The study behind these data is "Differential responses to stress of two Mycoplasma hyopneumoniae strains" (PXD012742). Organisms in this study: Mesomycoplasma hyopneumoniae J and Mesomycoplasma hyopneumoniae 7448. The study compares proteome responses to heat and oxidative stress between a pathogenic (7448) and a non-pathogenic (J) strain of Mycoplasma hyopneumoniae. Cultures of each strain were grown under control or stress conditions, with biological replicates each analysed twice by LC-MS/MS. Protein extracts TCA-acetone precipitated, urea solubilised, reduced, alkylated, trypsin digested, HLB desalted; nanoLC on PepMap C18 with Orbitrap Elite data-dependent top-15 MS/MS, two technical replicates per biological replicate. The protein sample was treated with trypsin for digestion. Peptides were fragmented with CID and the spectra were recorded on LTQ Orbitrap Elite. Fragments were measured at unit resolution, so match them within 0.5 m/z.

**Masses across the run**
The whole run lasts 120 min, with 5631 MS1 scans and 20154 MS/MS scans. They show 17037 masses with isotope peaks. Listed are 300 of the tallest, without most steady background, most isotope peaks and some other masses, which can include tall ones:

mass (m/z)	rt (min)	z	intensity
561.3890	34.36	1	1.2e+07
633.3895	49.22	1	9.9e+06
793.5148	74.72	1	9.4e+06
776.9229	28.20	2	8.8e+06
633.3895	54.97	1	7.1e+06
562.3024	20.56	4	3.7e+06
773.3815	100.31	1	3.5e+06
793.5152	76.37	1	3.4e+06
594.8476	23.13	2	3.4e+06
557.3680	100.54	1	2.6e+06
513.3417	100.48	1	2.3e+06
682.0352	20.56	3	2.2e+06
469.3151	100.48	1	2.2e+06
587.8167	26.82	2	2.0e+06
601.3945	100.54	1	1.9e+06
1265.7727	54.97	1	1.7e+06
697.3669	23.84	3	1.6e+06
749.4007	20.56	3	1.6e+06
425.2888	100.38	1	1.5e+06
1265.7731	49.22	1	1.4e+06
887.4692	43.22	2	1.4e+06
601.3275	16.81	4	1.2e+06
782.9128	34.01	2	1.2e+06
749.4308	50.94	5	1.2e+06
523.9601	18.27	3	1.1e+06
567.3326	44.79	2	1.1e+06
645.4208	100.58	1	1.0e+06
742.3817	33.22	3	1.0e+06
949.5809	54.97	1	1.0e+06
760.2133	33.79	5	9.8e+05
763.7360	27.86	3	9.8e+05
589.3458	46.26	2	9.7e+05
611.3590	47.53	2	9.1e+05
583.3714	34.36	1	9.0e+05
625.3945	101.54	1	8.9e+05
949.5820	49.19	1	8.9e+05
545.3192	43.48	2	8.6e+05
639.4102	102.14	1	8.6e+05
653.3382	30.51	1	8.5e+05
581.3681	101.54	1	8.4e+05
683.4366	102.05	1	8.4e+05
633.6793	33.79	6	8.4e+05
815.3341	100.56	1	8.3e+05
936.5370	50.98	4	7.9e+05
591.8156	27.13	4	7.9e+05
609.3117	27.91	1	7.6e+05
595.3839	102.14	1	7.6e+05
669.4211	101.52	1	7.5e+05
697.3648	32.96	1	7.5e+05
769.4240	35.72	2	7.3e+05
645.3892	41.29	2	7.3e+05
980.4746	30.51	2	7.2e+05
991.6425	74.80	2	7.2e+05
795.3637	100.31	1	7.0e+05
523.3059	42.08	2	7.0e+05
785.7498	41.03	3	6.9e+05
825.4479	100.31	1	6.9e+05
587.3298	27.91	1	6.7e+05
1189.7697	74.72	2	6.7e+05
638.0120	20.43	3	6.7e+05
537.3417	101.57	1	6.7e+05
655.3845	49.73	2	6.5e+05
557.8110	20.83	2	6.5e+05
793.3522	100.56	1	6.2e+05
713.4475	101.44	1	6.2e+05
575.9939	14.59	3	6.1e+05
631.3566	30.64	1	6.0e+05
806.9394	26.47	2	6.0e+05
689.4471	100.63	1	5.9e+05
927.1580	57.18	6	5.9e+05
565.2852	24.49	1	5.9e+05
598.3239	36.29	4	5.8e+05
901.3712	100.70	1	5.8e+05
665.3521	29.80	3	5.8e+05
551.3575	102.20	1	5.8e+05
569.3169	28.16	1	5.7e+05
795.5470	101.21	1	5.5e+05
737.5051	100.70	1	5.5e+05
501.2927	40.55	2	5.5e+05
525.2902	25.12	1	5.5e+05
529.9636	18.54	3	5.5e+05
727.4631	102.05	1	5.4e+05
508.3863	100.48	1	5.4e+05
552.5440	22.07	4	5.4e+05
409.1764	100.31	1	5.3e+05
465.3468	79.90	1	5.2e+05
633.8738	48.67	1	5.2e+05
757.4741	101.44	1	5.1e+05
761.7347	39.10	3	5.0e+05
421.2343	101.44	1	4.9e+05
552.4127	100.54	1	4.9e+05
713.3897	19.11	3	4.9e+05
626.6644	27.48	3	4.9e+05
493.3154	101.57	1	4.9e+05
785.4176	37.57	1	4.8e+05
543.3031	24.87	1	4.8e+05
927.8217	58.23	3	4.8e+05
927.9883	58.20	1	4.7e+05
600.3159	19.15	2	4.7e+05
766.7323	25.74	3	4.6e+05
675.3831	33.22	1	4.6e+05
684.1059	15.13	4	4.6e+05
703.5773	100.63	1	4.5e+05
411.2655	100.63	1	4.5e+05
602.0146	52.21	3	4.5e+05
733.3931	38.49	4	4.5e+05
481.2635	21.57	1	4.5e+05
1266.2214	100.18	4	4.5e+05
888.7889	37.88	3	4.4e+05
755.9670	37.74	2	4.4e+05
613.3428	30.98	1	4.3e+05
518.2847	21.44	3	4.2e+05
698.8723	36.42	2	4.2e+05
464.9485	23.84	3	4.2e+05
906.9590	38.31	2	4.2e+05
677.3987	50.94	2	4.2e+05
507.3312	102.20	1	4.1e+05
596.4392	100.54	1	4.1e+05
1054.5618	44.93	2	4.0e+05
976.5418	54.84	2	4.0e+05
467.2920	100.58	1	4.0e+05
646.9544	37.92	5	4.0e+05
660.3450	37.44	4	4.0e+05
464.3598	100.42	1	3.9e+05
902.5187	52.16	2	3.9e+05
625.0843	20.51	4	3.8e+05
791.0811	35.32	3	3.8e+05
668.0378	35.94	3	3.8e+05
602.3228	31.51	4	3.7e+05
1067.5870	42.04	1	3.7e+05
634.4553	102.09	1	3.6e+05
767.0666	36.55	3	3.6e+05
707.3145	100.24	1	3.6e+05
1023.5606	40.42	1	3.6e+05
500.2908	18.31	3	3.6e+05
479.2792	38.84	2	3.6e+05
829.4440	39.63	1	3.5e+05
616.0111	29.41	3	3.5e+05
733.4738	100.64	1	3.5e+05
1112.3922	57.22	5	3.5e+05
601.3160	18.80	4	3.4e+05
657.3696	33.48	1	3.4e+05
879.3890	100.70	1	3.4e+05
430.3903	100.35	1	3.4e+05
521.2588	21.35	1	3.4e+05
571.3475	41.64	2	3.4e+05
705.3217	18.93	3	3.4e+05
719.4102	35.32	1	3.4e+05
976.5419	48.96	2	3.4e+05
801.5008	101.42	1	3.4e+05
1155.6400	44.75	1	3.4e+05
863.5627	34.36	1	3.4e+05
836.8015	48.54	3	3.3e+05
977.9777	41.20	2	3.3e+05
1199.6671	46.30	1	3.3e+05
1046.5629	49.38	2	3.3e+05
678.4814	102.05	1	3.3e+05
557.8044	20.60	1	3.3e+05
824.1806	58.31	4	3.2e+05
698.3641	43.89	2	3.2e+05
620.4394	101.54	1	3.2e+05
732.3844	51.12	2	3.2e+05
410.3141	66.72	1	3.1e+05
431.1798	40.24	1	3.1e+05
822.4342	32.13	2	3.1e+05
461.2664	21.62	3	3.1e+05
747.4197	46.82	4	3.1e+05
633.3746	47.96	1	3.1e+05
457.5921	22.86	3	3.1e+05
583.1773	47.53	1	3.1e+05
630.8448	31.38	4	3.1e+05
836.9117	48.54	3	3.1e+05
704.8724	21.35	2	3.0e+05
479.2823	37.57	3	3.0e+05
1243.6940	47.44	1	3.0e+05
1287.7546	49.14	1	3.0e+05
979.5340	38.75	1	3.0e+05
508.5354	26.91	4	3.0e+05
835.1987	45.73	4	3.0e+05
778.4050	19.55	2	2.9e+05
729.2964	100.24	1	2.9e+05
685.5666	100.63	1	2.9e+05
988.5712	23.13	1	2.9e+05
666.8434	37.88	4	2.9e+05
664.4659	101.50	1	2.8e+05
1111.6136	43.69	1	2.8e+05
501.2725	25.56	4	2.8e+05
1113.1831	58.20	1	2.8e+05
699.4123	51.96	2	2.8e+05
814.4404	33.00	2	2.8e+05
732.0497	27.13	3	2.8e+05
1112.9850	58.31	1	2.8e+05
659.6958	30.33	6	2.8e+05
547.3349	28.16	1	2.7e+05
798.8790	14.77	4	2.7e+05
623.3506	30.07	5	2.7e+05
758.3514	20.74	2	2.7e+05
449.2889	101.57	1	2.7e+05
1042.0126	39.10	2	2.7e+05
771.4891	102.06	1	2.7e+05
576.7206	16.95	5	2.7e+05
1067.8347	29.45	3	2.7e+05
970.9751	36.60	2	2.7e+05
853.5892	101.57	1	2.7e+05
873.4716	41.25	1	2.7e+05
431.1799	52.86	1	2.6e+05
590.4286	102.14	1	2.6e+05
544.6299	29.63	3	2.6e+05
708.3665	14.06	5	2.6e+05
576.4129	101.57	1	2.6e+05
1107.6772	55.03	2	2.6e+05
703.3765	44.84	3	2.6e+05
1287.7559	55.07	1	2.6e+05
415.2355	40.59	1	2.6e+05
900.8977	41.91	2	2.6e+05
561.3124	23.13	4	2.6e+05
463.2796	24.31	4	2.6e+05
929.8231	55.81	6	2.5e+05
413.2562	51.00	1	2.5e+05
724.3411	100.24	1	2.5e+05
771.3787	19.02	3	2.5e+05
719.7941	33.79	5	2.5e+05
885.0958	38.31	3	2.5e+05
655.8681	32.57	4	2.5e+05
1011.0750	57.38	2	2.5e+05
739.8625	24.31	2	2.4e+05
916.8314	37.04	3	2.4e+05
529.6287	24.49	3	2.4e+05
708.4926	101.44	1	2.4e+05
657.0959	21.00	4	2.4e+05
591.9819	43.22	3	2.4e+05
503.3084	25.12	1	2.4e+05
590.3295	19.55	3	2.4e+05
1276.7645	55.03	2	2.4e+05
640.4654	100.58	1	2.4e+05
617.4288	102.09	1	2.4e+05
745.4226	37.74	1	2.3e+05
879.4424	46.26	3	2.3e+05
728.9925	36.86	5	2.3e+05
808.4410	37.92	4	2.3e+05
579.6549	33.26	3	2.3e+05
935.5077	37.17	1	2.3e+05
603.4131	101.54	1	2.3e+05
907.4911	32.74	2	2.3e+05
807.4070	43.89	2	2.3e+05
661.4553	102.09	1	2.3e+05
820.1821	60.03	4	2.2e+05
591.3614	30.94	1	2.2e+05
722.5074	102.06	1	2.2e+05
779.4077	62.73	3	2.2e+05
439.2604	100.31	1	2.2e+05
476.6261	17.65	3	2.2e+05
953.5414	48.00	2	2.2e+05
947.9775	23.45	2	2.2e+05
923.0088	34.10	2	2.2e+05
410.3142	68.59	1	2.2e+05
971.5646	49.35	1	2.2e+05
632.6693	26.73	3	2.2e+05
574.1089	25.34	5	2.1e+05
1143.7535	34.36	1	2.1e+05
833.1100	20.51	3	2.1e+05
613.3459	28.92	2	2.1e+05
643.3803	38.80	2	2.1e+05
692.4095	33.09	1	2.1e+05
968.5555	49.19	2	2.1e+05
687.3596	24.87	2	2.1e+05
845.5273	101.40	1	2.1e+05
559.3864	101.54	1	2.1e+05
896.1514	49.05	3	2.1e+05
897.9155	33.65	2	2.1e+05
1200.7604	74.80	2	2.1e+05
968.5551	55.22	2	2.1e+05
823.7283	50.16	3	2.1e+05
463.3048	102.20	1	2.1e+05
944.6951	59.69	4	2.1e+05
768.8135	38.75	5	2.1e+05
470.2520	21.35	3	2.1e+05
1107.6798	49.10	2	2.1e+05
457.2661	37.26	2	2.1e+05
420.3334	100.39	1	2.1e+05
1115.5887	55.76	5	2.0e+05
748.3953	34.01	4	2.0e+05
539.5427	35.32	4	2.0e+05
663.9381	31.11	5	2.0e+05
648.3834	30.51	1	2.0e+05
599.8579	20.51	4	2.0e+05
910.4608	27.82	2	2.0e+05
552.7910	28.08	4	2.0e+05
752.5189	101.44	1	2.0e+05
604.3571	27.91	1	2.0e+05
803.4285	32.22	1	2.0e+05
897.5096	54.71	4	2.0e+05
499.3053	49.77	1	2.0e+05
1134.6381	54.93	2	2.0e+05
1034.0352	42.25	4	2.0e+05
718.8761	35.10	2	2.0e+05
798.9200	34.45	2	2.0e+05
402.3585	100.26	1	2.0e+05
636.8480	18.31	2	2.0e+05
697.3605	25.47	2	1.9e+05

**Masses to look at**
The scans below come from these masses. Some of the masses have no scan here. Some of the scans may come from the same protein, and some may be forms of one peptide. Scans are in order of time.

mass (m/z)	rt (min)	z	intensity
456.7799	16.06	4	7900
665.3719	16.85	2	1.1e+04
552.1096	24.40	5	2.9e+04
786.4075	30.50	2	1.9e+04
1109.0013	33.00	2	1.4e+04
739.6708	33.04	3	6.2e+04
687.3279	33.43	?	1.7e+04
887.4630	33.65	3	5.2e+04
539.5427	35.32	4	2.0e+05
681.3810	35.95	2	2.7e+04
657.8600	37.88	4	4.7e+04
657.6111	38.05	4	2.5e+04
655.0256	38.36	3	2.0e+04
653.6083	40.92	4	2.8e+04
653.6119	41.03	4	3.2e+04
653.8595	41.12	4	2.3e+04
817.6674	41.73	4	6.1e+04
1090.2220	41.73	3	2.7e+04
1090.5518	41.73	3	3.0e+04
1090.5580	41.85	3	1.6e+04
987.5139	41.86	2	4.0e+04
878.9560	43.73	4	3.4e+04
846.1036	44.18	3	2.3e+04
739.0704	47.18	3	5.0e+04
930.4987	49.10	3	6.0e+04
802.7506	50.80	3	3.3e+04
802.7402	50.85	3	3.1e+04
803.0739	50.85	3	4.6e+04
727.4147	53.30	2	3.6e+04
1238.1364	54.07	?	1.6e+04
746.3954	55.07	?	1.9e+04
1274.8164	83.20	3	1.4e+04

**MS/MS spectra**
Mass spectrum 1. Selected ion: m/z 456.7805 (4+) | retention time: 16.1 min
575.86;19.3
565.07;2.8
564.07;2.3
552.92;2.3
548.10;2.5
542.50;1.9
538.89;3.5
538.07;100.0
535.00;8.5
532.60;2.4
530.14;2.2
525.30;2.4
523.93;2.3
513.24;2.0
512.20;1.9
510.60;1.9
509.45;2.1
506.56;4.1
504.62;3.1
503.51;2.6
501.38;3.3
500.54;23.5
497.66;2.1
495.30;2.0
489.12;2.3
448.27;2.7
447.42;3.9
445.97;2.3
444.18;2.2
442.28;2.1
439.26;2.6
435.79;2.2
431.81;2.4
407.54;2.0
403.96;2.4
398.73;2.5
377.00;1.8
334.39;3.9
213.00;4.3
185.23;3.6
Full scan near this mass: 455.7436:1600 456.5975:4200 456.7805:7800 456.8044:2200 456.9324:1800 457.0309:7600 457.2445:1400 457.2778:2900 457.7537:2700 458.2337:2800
Marked peaks: 548.10 (y5), 538.07 (y16+++), 575.86 (y17+++), 213.00 (b2), 439.26 (b4), 500.54 (y10++ or y15+++)
Ranking:
* VLILEKGAPGGKLVSQSK (confidence 90%)
Source protein: Thioredoxin reductase (trxB, Q4A8R4)

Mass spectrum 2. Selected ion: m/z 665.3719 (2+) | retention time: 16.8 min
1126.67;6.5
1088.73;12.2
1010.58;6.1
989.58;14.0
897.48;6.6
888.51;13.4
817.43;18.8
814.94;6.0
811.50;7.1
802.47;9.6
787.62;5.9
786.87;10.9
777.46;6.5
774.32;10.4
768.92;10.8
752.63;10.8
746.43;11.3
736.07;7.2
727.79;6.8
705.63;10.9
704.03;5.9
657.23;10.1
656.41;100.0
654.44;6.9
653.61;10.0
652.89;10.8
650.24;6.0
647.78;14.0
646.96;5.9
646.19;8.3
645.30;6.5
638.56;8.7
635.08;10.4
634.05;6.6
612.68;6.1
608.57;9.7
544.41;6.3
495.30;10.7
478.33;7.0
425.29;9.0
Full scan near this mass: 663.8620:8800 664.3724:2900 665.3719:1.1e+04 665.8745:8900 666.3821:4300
Marked peaks: 544.41 (y6), 746.43 (y8), 817.43 (y9), 888.51 (y10), 989.58 (y11), 1088.73 (y12), 1126.67 (b12), 425.29 (b4-NH3), 495.30 (b5-H2O), 897.48 (b10-NH3), 1010.58 (b11-NH3), 656.41 (precursor-H2O++)
Ranking:
* QIVTAASDGAIVGK (confidence 99%)
Source protein: Thioredoxin reductase (trxB, Q4A8R4)

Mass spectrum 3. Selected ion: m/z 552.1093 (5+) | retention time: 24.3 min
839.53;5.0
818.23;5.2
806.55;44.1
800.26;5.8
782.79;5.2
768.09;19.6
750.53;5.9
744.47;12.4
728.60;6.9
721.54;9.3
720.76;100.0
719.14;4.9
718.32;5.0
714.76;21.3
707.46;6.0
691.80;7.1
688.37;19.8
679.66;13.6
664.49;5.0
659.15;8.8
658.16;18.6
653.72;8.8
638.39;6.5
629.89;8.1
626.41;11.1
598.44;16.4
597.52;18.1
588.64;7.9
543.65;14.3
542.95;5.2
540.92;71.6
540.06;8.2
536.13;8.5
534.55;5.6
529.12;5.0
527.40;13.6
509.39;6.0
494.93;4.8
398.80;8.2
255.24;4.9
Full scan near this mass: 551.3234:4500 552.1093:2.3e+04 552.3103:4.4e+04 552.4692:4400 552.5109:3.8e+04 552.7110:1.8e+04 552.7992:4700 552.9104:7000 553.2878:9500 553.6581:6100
Marked peaks: 638.39 (y5), 818.23 (y14++), 688.37 (y18+++), 720.76 (y19+++), 768.09 (y21+++), 806.55 (y22+++), 527.40 (b5), 597.52 (y10++ or b17+++), 626.41 (b12++ or y16+++)
Ranking:
* KLVDAAPSVLKEAIKPEEAEEYKAK (confidence 99%)
Source protein: Large ribosomal subunit protein bL12 (rplL, Q4A7A8)

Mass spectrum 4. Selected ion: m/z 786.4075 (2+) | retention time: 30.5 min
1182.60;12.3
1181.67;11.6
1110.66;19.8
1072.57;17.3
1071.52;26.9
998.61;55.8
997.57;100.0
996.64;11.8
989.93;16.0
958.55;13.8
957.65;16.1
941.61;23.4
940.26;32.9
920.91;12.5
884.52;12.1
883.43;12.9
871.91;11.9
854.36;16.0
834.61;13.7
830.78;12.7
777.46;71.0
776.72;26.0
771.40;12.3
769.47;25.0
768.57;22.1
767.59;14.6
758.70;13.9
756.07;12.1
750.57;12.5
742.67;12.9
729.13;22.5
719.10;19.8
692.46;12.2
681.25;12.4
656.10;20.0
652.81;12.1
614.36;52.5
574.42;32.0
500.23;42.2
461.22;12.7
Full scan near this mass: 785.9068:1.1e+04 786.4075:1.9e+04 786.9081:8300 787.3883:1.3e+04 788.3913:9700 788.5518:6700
Marked peaks: no ion series assigned
Ranking: unidentified

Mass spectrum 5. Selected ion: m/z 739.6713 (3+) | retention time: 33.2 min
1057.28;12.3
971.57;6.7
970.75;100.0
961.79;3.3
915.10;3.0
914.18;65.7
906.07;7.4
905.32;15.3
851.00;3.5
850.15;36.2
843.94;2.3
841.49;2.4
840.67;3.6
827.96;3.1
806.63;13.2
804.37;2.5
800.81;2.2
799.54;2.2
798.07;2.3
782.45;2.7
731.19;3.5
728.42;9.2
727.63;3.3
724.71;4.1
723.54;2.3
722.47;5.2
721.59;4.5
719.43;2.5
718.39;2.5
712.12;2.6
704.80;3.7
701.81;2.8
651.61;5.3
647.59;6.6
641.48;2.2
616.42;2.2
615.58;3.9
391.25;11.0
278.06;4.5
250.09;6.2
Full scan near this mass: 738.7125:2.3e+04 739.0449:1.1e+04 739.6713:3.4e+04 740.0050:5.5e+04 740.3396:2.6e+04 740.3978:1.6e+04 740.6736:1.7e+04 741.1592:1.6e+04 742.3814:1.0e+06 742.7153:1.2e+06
Marked peaks: 651.61 (y11++), 806.63 (y13++), 850.15 (y14++), 914.18 (y15++), 970.75 (y16++), 278.06 (b2), 391.25 (b3), 250.09 (a2), 905.32 (y15-H2O++ or y15-NH3++)
Ranking:
* NYIQSFYANEFHSEENPK (confidence 90%)
Source protein: methylmalonate-semialdehyde dehydrogenase (CoA acylating) (MHP7448_0225, Q4A8E0)

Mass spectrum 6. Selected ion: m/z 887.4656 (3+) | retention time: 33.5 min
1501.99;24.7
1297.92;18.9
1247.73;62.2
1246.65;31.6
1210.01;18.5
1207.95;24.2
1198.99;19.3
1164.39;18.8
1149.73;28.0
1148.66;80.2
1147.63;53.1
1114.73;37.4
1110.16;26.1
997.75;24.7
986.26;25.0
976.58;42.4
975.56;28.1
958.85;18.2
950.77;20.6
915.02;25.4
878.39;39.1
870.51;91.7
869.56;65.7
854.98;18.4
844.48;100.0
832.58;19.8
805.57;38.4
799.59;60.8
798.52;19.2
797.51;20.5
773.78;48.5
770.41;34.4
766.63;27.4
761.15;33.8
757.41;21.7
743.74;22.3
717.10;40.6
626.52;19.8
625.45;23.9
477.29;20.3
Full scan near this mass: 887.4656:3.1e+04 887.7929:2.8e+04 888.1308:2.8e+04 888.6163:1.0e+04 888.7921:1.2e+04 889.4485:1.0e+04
Marked peaks: 761.15 (y8), 1110.16 (y21++), 844.48 (y24+++), 797.51 (b7), 915.02 (b16++), 950.77 (b17++), 986.26 (b18++), 1114.73 (b21++), 743.74 (b21+++), 1164.39 (b22++), 1207.95 (b23++), 805.57 (b23+++), 832.58 (y16++ or y9), 1198.99 (b23-H2O++ or b23-NH3++)
Ranking:
* EAIKPEEAEEYKAKLVAAGAEVSID (confidence 90%)
Source protein: Large ribosomal subunit protein bL12 (rplL, Q4A7A8)

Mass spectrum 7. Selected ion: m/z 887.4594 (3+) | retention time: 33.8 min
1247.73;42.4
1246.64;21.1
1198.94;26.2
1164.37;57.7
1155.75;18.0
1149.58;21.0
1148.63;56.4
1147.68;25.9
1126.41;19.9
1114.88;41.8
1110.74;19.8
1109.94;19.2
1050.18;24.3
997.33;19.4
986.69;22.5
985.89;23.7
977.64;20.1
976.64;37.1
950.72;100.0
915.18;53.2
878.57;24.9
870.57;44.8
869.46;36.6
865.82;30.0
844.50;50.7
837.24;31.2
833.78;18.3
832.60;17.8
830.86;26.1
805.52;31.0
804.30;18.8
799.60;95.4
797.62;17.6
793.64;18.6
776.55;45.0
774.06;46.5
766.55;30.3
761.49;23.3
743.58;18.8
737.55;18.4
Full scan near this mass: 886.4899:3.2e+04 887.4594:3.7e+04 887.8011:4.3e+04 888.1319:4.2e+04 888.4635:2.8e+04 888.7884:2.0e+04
Same precursor as scan 6 and at about the same time. The peaks in common include that scan's b17++, b18++, b21++, b22++, b23+++, y8, y21++ and y24+++.
Marked peaks: 761.49 (y8), 1109.94 (y21++), 844.50 (y24+++), 1126.41 (b10), 865.82 (b15++), 915.18 (b16++), 950.72 (b17++), 985.89 (b18++), 1050.18 (b20++), 1114.88 (b21++), 1164.37 (b22++), 776.55 (b22+++), 805.52 (b23+++), 832.60 (y16++ or y9), 997.33 (b9 or y19++)
Ranking:
* EAIKPEEAEEYKAKLVAAGAEVSID (confidence 90%)
Source protein: Large ribosomal subunit protein bL12 (rplL, Q4A7A8)

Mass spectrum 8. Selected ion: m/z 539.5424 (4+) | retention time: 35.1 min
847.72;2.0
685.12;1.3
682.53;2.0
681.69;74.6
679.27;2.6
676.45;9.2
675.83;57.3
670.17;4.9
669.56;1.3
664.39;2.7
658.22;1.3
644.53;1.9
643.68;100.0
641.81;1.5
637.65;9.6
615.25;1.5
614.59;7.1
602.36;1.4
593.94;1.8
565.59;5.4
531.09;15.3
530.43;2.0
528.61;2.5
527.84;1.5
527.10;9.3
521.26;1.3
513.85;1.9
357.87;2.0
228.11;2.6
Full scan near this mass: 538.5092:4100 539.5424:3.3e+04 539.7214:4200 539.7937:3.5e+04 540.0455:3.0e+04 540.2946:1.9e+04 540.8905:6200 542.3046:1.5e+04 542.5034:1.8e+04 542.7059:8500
Marked peaks: 530.43 (y4), 527.10 (y13+++), 565.59 (y14+++), 614.59 (y15+++), 681.69 (y17+++), 228.11 (b2), 637.65 (y16-H2O+++), 643.68 (y5 or y16+++)
Ranking:
* INSFDTYKETIEALNIRK (confidence 99%)
Source protein: Small ribosomal subunit protein uS15 (rpsO, Q4A8Q9)

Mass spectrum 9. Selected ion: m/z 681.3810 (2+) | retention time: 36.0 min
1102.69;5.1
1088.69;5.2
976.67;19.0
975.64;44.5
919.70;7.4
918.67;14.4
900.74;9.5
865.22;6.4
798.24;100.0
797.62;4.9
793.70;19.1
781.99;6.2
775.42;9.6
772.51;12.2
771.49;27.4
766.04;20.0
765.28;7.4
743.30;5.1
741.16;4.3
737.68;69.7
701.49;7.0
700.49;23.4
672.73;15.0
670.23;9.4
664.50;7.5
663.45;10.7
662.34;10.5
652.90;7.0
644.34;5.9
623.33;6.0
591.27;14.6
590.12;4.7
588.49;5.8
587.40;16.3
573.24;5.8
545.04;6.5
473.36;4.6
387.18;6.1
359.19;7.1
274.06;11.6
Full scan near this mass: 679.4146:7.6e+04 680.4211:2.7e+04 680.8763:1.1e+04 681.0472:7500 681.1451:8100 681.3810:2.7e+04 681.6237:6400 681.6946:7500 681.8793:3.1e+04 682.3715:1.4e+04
Marked peaks: 473.36 (y4), 587.40 (y5), 700.49 (y6), 771.49 (y7), 918.67 (y8), 975.64 (y9), 1088.69 (y10), 545.04 (y10++), 274.06 (b3), 387.18 (b4), 591.27 (b6), 662.34 (b7), 775.42 (b8), 1102.69 (b11), 573.24 (b6-H2O), 644.34 (b7-H2O), 672.73 (precursor-H2O++), 588.49 (y5 isotope), 701.49 (y6 isotope), 772.51 (y7 isotope), 919.70 (y8 isotope), 976.67 (y9 isotope)
Ranking:
* TGDIGFAINNVIK (confidence 99%)
Source protein: Methionine aminopeptidase (map, Q4A8J2)

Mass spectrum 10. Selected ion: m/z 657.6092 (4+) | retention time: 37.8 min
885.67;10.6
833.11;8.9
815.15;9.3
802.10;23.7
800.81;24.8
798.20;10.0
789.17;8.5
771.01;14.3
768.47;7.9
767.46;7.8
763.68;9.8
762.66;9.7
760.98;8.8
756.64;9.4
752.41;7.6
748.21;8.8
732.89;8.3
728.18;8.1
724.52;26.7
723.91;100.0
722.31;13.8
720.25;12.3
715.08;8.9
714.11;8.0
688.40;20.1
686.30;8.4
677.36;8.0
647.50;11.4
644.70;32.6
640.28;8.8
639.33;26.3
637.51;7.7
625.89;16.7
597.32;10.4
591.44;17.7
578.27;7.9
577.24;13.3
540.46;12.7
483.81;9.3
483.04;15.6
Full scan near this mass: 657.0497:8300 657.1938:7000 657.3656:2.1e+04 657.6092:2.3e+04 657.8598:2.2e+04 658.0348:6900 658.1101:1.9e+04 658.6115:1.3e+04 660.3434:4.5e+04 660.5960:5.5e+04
Marked peaks: 723.91 (y13++), 802.10 (y15++), 768.47 (y22+++), 591.44 (b12++)
Ranking:
* VKPGM[Oxidation]LGVNIGVPVPREPFSFGGTR (confidence 85%)
Source protein: methylmalonate-semialdehyde dehydrogenase (CoA acylating) (MHP7448_0225, Q4A8E0)

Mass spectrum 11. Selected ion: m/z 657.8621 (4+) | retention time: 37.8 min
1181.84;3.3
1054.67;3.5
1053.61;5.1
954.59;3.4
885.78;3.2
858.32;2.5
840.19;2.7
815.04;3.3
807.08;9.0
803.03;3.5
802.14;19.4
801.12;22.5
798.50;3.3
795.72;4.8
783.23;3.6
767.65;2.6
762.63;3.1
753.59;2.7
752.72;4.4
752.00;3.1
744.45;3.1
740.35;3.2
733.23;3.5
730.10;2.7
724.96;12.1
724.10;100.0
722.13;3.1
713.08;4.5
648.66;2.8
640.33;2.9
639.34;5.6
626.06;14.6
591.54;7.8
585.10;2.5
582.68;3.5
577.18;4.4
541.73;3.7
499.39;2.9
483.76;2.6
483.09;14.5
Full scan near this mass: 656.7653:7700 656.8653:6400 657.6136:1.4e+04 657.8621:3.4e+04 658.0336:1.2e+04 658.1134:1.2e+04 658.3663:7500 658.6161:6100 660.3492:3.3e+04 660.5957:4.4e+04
Marked peaks: 626.06 (y11++), 724.10 (y13++), 483.09 (y13+++), 801.12 (y23+++), 798.50 (b8), 1181.84 (b12), 591.54 (b12++), 807.08 (b16-H2O++)
Ranking:
* VKPGM[Oxidation]LGVNIGVPVPREPFSFGGTR via the M+1 peak (confidence 85%)
Source protein: methylmalonate-semialdehyde dehydrogenase (CoA acylating) (MHP7448_0225, Q4A8E0)

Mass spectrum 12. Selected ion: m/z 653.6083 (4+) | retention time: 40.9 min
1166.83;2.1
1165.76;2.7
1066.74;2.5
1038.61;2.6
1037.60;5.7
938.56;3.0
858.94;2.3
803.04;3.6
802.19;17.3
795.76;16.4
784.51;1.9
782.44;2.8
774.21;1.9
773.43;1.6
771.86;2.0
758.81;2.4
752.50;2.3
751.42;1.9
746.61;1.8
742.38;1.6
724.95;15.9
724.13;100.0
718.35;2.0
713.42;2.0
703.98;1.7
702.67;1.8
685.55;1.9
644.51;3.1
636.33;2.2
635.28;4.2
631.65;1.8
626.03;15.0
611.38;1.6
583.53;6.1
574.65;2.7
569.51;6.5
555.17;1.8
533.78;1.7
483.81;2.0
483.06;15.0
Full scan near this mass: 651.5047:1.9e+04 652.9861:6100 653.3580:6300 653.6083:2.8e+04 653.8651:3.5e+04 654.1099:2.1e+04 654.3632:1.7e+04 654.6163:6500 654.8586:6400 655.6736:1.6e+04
Relative to scan 10, this peptide measures about 16.00 Da lighter. Recurring here: scan 10's y13++ and y15++. Moved by the same mass, divided by the ion's charge: that scan's b12++ to 583.53.
Marked peaks: 626.03 (y11++), 724.13 (y13++), 483.06 (y13+++), 802.19 (y15++), 795.76 (y23+++), 782.44 (b8), 1066.74 (b11), 1165.76 (b12), 583.53 (b12++), 1166.83 (b12 isotope)
Ranking:
* VKPGMLGVNIGVPVPREPFSFGGTR (confidence 90%)
Source protein: methylmalonate-semialdehyde dehydrogenase (CoA acylating) (MHP7448_0225, Q4A8E0)

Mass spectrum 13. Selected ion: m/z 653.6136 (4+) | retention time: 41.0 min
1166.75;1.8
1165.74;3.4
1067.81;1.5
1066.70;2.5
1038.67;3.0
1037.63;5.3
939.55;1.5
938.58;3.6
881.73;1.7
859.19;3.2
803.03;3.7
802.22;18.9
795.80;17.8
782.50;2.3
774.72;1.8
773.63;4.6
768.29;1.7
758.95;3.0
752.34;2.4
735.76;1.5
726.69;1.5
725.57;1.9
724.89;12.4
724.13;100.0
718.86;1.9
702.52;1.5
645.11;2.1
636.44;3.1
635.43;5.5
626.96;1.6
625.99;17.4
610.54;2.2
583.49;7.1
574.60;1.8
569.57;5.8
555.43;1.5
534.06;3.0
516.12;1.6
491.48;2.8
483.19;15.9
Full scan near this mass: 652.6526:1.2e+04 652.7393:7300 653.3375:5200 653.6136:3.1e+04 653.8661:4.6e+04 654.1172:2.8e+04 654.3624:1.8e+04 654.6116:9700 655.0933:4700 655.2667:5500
The same precursor as scan 12 and at about the same time. The peaks in common include that scan's b11, b12, b12++, y11++, y13++, y13+++, y15++ and y23+++.
Marked peaks: 625.99 (y11++), 724.13 (y13++), 483.19 (y13+++), 773.63 (y14++), 802.22 (y15++), 795.80 (y23+++), 782.50 (b8), 1066.70 (b11), 534.06 (b11++), 1165.74 (b12), 583.49 (b12++), 1067.81 (b11 isotope), 1166.75 (b12 isotope)
Ranking:
* VKPGMLGVNIGVPVPREPFSFGGTR (confidence 90%)
Source protein: methylmalonate-semialdehyde dehydrogenase (CoA acylating) (MHP7448_0225, Q4A8E0)

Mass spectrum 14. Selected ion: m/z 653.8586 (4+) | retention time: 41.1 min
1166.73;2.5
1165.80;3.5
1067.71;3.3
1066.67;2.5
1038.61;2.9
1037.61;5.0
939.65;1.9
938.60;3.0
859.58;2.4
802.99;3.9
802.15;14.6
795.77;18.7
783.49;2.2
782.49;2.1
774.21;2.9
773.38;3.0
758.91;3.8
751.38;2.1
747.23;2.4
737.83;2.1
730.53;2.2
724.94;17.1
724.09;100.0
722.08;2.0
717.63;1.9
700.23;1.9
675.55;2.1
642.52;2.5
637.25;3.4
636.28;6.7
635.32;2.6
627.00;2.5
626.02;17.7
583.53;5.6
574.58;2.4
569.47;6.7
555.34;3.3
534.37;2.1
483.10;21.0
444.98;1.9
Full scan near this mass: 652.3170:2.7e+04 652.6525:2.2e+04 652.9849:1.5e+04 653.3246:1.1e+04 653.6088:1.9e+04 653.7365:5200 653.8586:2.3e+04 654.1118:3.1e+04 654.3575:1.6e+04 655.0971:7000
Marked peaks: 626.02 (y11++), 675.55 (y12++), 724.09 (y13++), 483.10 (y13+++), 773.38 (y14++), 802.15 (y15++), 795.77 (y23+++), 782.49 (b8), 1067.71 (b11), 730.53 (b15++)
Ranking:
* VKPGMLGVN[Deamidated]IGVPVPREPFSFGGTR (confidence 40%)
* VKPGMLGVNIGVPVPREPFSFGGTR via the M+1 peak (confidence 5%)
The 1 Da shift has two readings: isotope or deamidation.
Source protein: methylmalonate-semialdehyde dehydrogenase (CoA acylating) (MHP7448_0225, Q4A8E0), if the peptide is right

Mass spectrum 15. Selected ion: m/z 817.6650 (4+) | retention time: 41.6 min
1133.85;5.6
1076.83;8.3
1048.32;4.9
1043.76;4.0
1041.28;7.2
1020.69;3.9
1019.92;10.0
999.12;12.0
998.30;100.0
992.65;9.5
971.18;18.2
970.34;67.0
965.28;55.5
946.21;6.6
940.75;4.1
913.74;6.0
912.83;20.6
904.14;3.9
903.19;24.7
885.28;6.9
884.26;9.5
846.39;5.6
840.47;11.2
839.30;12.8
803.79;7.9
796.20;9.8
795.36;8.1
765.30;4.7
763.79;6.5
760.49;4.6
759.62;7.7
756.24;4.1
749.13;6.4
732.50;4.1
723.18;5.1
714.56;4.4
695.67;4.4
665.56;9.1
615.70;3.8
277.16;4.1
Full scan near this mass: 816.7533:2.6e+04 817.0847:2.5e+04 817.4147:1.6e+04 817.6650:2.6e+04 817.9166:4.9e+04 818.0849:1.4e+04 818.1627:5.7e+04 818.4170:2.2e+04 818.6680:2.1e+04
Marked peaks: 695.67 (y11++), 795.36 (y13++), 839.30 (y14++), 912.83 (y15++), 970.34 (y16++), 1019.92 (y17++), 1076.83 (y18++), 846.39 (y21+++), 884.26 (y22+++), 903.19 (y23+++), 965.28 (y25+++), 998.30 (y26+++), 277.16 (b2), 732.50 (b7), 665.56 (b12++), 796.20 (b14++)
Ranking:
* FEVGEGIQKQNVDFSAEVNQQIQEFQKK (confidence 99%)
Source protein: Elongation factor Ts (tsf, Q4A8V6)

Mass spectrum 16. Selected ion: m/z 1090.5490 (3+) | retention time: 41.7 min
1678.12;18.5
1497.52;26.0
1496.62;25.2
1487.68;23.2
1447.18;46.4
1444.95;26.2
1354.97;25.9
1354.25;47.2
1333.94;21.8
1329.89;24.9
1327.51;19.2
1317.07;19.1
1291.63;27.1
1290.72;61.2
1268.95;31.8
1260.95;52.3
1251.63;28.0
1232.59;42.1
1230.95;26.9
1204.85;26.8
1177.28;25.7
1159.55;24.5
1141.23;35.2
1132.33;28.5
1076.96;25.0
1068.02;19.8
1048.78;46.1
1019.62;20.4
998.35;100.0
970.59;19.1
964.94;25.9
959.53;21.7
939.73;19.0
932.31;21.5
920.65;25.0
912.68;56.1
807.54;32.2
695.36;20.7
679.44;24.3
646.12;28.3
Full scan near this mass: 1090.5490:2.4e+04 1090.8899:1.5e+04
Marked peaks: 679.44 (y5), 807.54 (y6), 920.65 (y7), 1048.78 (y8), 1678.12 (y14), 1141.23 (y19++), 1268.95 (y21++), 1354.25 (y23++), 1447.18 (y25++), 998.35 (y26+++), 1230.95 (b11), 1329.89 (b12), 1444.95 (b13), 1132.33 (y19-H2O++), 970.59 (y16++ or b9-H2O)
Ranking:
* FEVGEGIQKQNVDFSAEVN[Deamidated]QQIQEFQKK via the M+1 peak (confidence 30%)
* FEVGEGIQKQN[Deamidated]VDFSAEVNQQIQEFQKK via the M+1 peak (confidence 30%)
* FEVGEGIQKQNVDFSAEVNQ[Deamidated]QIQEFQKK via the M+1 peak (confidence 10%)
* FEVGEGIQKQNVDFSAEVNQQ[Deamidated]IQEFQKK via the M+1 peak (confidence 10%)
Source protein: Elongation factor Ts (tsf, Q4A8V6)

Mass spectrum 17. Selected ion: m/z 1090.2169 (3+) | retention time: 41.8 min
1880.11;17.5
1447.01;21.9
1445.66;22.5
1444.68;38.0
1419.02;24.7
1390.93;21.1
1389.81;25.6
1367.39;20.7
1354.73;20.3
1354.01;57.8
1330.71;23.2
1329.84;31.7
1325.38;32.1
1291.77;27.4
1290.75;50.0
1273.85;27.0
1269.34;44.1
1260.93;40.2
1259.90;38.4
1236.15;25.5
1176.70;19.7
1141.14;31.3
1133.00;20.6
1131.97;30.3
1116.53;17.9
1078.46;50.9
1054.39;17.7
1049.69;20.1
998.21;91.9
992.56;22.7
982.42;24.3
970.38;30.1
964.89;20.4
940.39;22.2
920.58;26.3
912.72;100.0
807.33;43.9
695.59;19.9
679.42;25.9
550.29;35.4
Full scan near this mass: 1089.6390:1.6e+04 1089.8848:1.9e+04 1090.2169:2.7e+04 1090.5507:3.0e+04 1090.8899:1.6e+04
Marked peaks: 550.29 (y4), 679.42 (y5), 807.33 (y6), 920.58 (y7), 1176.70 (y9), 1290.75 (y10), 1389.81 (y11), 695.59 (y11++), 912.72 (y15++), 970.38 (y16++), 1141.14 (y19++), 1269.34 (y21++), 1354.01 (y23++), 1419.02 (y24++), 1447.01 (y25++), 998.21 (y26+++), 1116.53 (b10), 940.39 (b17++ or y24-H2O+++), 1291.77 (y10 isotope), 1390.93 (y11 isotope)
Ranking:
* FEVGEGIQKQN[Deamidated]VDFSAEVNQQIQEFQKK (confidence 35%)
* FEVGEGIQKQ[Deamidated]NVDFSAEVNQQIQEFQKK (confidence 20%)
* FEVGEGIQKQNVDFSAEVN[Deamidated]QQIQEFQKK (confidence 15%)
* FEVGEGIQ[Deamidated]KQNVDFSAEVNQQIQEFQKK (confidence 5%)
Too few site-determining ions to place the modification firmly.
Source protein: Elongation factor Ts (tsf, Q4A8V6), if the peptide is right

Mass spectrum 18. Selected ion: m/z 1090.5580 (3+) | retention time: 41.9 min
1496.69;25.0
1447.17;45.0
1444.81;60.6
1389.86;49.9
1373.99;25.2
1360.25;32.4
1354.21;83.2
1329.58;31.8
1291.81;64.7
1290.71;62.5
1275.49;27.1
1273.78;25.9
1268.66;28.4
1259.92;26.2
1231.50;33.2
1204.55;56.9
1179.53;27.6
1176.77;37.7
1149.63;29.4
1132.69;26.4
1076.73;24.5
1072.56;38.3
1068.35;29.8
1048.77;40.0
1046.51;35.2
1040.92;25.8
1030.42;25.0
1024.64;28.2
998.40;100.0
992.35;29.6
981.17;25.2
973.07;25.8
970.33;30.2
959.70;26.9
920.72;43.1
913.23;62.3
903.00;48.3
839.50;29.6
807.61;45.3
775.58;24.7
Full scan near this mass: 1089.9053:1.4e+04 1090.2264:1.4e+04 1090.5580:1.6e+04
Marked peaks: 807.61 (y6), 920.72 (y7), 1048.77 (y8), 1176.77 (y9), 1291.81 (y10), 839.50 (y14++), 913.23 (y15++), 1354.21 (y23++), 1447.17 (y25++), 1496.69 (y26++), 998.40 (y26+++), 1444.81 (b13), 1360.25 (b24++), 1273.78 (y10-H2O), 1068.35 (y18-H2O++)
Ranking:
* FEVGEGIQKQNVDFSAEVN[Deamidated]QQIQEFQKK via the M+1 peak (confidence 45%)
* FEVGEGIQKQNVDFSAEVNQQIQEFQKK via the M+2 peak (confidence 25%)
* FEVGEGIQKQNVDFSAEVNQ[Deamidated]QIQEFQKK via the M+1 peak (confidence 10%)
The 1 Da shift has two readings: isotope or deamidation.
Source protein: Elongation factor Ts (tsf, Q4A8V6), if the peptide is right

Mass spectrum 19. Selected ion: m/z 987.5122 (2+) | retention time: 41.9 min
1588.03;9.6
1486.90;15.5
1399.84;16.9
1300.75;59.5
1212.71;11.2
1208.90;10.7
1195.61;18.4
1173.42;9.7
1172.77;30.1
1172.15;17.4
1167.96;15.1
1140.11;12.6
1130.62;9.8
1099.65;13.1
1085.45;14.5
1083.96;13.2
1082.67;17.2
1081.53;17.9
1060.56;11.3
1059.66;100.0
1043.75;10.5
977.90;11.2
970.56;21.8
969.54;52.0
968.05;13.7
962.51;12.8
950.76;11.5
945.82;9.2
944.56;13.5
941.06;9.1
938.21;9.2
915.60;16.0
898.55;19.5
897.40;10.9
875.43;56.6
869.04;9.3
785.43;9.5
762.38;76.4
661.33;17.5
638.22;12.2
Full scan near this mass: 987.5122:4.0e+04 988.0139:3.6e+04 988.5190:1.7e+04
Marked peaks: 661.33 (y5), 762.38 (y6), 875.43 (y7), 1059.66 (y9), 1172.77 (y10), 1300.75 (y11), 1399.84 (y12), 1486.90 (y13), 1588.03 (y14), 915.60 (b9), 1099.65 (b11), 1212.71 (b12), 785.43 (b8-NH3), 897.40 (b9-H2O), 898.55 (b9-NH3), 969.54 (b10-NH3), 1081.53 (b11-H2O), 1195.61 (b12-NH3), 1060.56 (y9 isotope)
Ranking:
* NTGNTSVQIALLTEDIER (confidence 99%)
Source protein: Small ribosomal subunit protein uS15 (rpsO, Q4A8Q9)

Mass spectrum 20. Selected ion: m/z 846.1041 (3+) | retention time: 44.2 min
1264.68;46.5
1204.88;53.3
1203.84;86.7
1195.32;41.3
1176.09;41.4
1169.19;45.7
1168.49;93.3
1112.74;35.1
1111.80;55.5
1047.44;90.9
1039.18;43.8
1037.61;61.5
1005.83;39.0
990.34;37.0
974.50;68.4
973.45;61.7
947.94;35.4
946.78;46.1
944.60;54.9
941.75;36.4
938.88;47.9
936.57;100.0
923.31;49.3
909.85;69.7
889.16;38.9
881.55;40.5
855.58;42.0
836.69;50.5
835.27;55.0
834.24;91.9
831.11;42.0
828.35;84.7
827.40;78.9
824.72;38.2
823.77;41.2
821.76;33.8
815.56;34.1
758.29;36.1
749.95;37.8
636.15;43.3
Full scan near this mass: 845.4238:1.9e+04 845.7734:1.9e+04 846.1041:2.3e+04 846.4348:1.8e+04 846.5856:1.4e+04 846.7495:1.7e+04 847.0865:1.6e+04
Marked peaks: 974.50 (y8), 1047.44 (y18++), 1168.49 (y20++), 758.29 (b7), 1264.68 (b11), 1195.32 (b21++)
Ranking:
* KALENSDYDIDLAINWLNKN[Deamidated]GK via the M+1 peak (confidence 50%)
* KALENSDYDIDLAINWLN[Deamidated]KNGK via the M+1 peak (confidence 15%)
* KALEN[Deamidated]SDYDIDLAINWLNKNGK via the M+1 peak (confidence 10%)
* KALENSDYDIDLAIN[Deamidated]WLNKNGK via the M+1 peak (confidence 10%)
Source protein: Elongation factor Ts (tsf, Q4A8V6)

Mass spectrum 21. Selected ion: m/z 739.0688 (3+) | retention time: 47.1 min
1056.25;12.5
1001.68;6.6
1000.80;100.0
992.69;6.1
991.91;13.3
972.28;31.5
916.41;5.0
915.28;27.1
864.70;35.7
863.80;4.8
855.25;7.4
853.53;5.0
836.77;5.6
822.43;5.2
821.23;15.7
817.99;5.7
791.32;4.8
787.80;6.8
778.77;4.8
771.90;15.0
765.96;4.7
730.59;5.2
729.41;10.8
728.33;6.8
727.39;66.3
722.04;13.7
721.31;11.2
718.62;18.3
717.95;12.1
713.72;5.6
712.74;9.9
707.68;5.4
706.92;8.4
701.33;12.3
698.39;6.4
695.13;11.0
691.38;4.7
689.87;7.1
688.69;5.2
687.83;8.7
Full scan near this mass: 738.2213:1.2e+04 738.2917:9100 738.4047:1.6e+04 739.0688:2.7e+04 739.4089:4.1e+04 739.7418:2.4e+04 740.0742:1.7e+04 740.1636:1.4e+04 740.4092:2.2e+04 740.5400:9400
Marked peaks: 771.90 (y13++), 821.23 (y14++), 864.70 (y15++), 972.28 (y17++), 1000.80 (y18++), 701.33 (y19+++), 722.04 (b14++), 915.28 (y16++ or b9)
Ranking:
* NTGNTSVQIALLTEDIERLK (confidence 90%)
Source protein: Small ribosomal subunit protein uS15 (rpsO, Q4A8Q9)

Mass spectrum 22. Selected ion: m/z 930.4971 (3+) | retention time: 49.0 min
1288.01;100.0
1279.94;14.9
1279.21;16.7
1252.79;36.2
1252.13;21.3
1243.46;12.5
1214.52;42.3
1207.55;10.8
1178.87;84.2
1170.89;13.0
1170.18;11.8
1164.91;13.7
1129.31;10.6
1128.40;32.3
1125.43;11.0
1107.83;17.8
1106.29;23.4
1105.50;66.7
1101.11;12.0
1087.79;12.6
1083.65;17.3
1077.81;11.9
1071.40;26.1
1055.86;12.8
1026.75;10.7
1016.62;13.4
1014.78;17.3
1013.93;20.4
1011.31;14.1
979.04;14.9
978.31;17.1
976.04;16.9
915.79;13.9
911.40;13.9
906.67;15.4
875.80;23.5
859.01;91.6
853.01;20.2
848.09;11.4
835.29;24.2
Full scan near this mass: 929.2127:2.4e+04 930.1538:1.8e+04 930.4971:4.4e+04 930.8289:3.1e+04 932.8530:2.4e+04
Marked peaks: no ion series assigned
Ranking: no reliable match

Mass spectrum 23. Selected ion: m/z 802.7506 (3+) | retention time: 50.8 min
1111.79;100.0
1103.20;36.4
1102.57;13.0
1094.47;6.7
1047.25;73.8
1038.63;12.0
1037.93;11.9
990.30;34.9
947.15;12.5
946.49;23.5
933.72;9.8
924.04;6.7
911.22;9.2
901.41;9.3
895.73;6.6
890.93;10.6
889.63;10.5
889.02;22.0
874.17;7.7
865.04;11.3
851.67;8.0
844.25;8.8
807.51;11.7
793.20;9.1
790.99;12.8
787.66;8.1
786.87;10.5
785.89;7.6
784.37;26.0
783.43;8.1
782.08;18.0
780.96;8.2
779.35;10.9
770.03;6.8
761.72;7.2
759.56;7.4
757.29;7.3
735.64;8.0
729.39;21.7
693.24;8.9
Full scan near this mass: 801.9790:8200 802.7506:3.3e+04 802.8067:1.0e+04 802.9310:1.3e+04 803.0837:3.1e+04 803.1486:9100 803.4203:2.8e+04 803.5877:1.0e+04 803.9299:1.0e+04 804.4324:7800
Marked peaks: 693.24 (y12++), 807.51 (y14++), 889.02 (y15++), 946.49 (y16++), 990.30 (y17++), 1047.25 (y18++), 1111.79 (y19++), 779.35 (y20+++), 793.20 (b7), 924.04 (b16++)
Ranking:
* ALENSDYDIDLAINWLNKNGK (confidence 90%)
Source protein: Elongation factor Ts (tsf, Q4A8V6)

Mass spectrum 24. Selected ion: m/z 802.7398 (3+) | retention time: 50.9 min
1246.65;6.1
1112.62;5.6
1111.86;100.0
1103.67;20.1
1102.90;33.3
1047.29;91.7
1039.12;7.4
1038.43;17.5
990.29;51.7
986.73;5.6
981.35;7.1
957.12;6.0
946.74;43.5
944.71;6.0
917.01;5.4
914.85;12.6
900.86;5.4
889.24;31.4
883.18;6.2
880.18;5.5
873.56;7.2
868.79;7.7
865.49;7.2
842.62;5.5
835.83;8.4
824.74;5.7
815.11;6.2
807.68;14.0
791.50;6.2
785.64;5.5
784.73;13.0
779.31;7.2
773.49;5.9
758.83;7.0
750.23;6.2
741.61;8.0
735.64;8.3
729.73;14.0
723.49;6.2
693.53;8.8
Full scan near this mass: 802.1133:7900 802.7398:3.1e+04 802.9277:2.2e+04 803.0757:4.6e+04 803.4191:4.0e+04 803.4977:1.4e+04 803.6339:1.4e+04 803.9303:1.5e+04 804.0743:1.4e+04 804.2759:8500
Same precursor as scan 23 and at about the same time. Recurring here: that scan's y12++, y14++, y15++, y16++, y17++, y18++ and y19++.
Marked peaks: 693.53 (y12++), 807.68 (y14++), 889.24 (y15++), 946.74 (y16++), 990.29 (y17++), 1047.29 (y18++), 1111.86 (y19++), 914.85 (b16-H2O++), 741.61 (y19+++ or y13-NH3++), 1038.43 (y18-H2O++ or y18-NH3++)
Ranking:
* ALENSDYDIDLAINWLNKNGK (confidence 90%)
Source protein: Elongation factor Ts (tsf, Q4A8V6)

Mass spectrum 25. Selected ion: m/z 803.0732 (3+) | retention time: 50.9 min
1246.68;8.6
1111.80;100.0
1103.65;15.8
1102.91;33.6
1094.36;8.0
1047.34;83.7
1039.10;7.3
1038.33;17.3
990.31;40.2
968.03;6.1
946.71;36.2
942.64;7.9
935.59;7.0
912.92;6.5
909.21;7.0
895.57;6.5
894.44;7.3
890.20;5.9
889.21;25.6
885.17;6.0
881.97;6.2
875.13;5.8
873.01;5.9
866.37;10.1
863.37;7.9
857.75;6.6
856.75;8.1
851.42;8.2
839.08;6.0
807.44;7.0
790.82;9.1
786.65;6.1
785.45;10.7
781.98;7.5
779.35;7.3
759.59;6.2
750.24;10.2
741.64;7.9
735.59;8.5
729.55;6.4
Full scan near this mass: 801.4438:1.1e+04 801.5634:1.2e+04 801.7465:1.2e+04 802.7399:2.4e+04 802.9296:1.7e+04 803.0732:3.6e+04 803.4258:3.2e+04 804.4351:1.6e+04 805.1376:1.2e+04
Marked peaks: 750.24 (y13++), 889.21 (y15++), 946.71 (y16++), 990.31 (y17++), 1047.34 (y18++), 1111.80 (y19++), 1102.91 (b19++)
Ranking:
* ALENSDYDIDLAINWLNKN[Deamidated]GK (confidence 35%)
* ALENSDYDIDLAINWLNKNGK via the M+1 peak (confidence 20%)
* ALEN[Deamidated]SDYDIDLAINWLNKNGK (confidence 15%)
* ALENSDYDIDLAIN[Deamidated]WLNKNGK (confidence 5%)
Source protein: Elongation factor Ts (tsf, Q4A8V6), if the peptide is right

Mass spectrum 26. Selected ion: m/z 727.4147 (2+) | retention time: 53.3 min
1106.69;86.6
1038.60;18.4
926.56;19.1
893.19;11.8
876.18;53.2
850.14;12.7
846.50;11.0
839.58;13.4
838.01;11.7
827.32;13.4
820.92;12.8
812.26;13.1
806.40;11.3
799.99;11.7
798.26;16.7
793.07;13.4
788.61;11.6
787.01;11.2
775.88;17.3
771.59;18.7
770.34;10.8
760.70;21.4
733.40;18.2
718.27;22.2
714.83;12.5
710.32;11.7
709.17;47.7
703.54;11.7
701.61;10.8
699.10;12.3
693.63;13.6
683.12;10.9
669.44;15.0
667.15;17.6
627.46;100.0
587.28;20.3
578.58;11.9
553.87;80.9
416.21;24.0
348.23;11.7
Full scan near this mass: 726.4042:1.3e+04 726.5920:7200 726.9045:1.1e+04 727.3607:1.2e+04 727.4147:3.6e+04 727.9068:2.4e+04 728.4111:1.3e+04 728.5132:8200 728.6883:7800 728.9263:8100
Marked peaks: 416.21 (y4), 733.40 (y7), 846.50 (y8), 1106.69 (y10), 553.87 (y10++), 627.46 (y11++), 348.23 (b3), 1038.60 (b9), 718.27 (precursor-H2O++)
Ranking:
* SLFPYIGFLPATK (confidence 90%)
Source protein: Thioredoxin reductase (trxB, Q4A8R4)

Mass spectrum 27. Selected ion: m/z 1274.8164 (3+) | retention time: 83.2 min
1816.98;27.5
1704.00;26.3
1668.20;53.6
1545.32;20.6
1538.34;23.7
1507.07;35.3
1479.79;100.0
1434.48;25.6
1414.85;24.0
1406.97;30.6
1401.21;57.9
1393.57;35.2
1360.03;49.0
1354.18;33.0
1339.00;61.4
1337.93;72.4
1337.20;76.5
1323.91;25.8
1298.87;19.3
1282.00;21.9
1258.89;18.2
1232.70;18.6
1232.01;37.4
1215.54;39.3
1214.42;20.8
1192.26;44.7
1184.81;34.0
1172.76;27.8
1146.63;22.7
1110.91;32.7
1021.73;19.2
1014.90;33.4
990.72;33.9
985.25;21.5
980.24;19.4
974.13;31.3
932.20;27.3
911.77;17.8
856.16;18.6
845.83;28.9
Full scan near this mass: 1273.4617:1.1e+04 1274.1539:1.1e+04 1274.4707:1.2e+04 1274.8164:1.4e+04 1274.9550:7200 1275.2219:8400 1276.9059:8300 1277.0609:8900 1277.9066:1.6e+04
Marked peaks: no ion series assigned
Ranking: no peptide assigned

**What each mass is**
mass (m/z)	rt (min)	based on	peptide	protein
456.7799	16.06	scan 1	VLILEKGAPGGKLVSQSK	trxB
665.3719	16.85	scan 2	QIVTAASDGAIVGK	trxB
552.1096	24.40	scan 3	KLVDAAPSVLKEAIKPEEAEEYKAK	rplL
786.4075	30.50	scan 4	no label	-
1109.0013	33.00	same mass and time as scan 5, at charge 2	NYIQSFYANEFHSEENPK	methylmalonate-semialdehyde dehydrogenase (CoA acylating) (Q4A8E0)
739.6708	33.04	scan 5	NYIQSFYANEFHSEENPK	methylmalonate-semialdehyde dehydrogenase (CoA acylating) (Q4A8E0)
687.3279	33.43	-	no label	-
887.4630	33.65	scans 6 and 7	EAIKPEEAEEYKAKLVAAGAEVSID	rplL
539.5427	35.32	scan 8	INSFDTYKETIEALNIRK	rpsO
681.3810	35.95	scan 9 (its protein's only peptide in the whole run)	TGDIGFAINNVIK	map (rests on one peptide)
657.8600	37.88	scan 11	VKPGM[Oxidation]LGVNIGVPVPREPFSFGGTR via the M+1 peak	methylmalonate-semialdehyde dehydrogenase (CoA acylating) (Q4A8E0)
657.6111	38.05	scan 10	VKPGM[Oxidation]LGVNIGVPVPREPFSFGGTR	methylmalonate-semialdehyde dehydrogenase (CoA acylating) (Q4A8E0)
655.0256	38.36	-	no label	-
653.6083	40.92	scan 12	VKPGMLGVNIGVPVPREPFSFGGTR	methylmalonate-semialdehyde dehydrogenase (CoA acylating) (Q4A8E0)
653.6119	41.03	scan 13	VKPGMLGVNIGVPVPREPFSFGGTR	methylmalonate-semialdehyde dehydrogenase (CoA acylating) (Q4A8E0)
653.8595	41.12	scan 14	VKPGMLGVN[Deamidated]IGVPVPREPFSFGGTR (only a guess)	methylmalonate-semialdehyde dehydrogenase (CoA acylating) (Q4A8E0), if the peptide is right
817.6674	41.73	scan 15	FEVGEGIQKQNVDFSAEVNQQIQEFQKK	tsf
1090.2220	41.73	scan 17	FEVGEGIQKQN[Deamidated]VDFSAEVNQQIQEFQKK (only a guess)	tsf, if the peptide is right
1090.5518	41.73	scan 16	FEVGEGIQKQNVDFSAEVN[Deamidated]QQIQEFQKK via the M+1 peak (uncertain)	tsf
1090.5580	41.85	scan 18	FEVGEGIQKQNVDFSAEVN[Deamidated]QQIQEFQKK via the M+1 peak (only a guess)	tsf, if the peptide is right
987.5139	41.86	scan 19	NTGNTSVQIALLTEDIER	rpsO
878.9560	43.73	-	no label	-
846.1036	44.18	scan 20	KALENSDYDIDLAINWLNKN[Deamidated]GK via the M+1 peak (uncertain)	tsf
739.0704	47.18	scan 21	NTGNTSVQIALLTEDIERLK	rpsO
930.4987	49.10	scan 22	no label	-
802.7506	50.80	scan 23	ALENSDYDIDLAINWLNKNGK	tsf
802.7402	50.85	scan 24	ALENSDYDIDLAINWLNKNGK	tsf
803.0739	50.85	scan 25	ALENSDYDIDLAINWLNKN[Deamidated]GK (only a guess)	tsf, if the peptide is right
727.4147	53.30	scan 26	SLFPYIGFLPATK	trxB
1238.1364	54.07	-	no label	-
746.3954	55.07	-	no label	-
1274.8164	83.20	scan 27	no label	-

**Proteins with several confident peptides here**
- Scans 1, 2 and 26: 3 peptides of Thioredoxin reductase (trxB, Q4A8R4). These scans cover residues 29-46, 231-243 and 285-298 of its 305 residues.
- Scans 3, 6 and 7: 2 peptides of Large ribosomal subunit protein bL12 (rplL, Q4A7A8). These scans cover residues 86-121 of its 121 residues.
- Scans 5, 10, 11, 12 and 13: 2 peptides of methylmalonate-semialdehyde dehydrogenase (CoA acylating) (MHP7448_0225, Q4A8E0). These scans cover residues 6-23 and 427-451 of its 489 residues. Scan 14 may belong here too.
- Scans 8, 19 and 21: 3 peptides of Small ribosomal subunit protein uS15 (rpsO, Q4A8Q9). These scans cover residues 20-39 and 71-88 of its 88 residues.
- Scans 15, 16, 20, 23 and 24: 3 peptides of Elongation factor Ts (tsf, Q4A8V6). These scans cover residues 26-47 and 276-303 of its 303 residues. Scans 17, 18 and 25 may belong here too.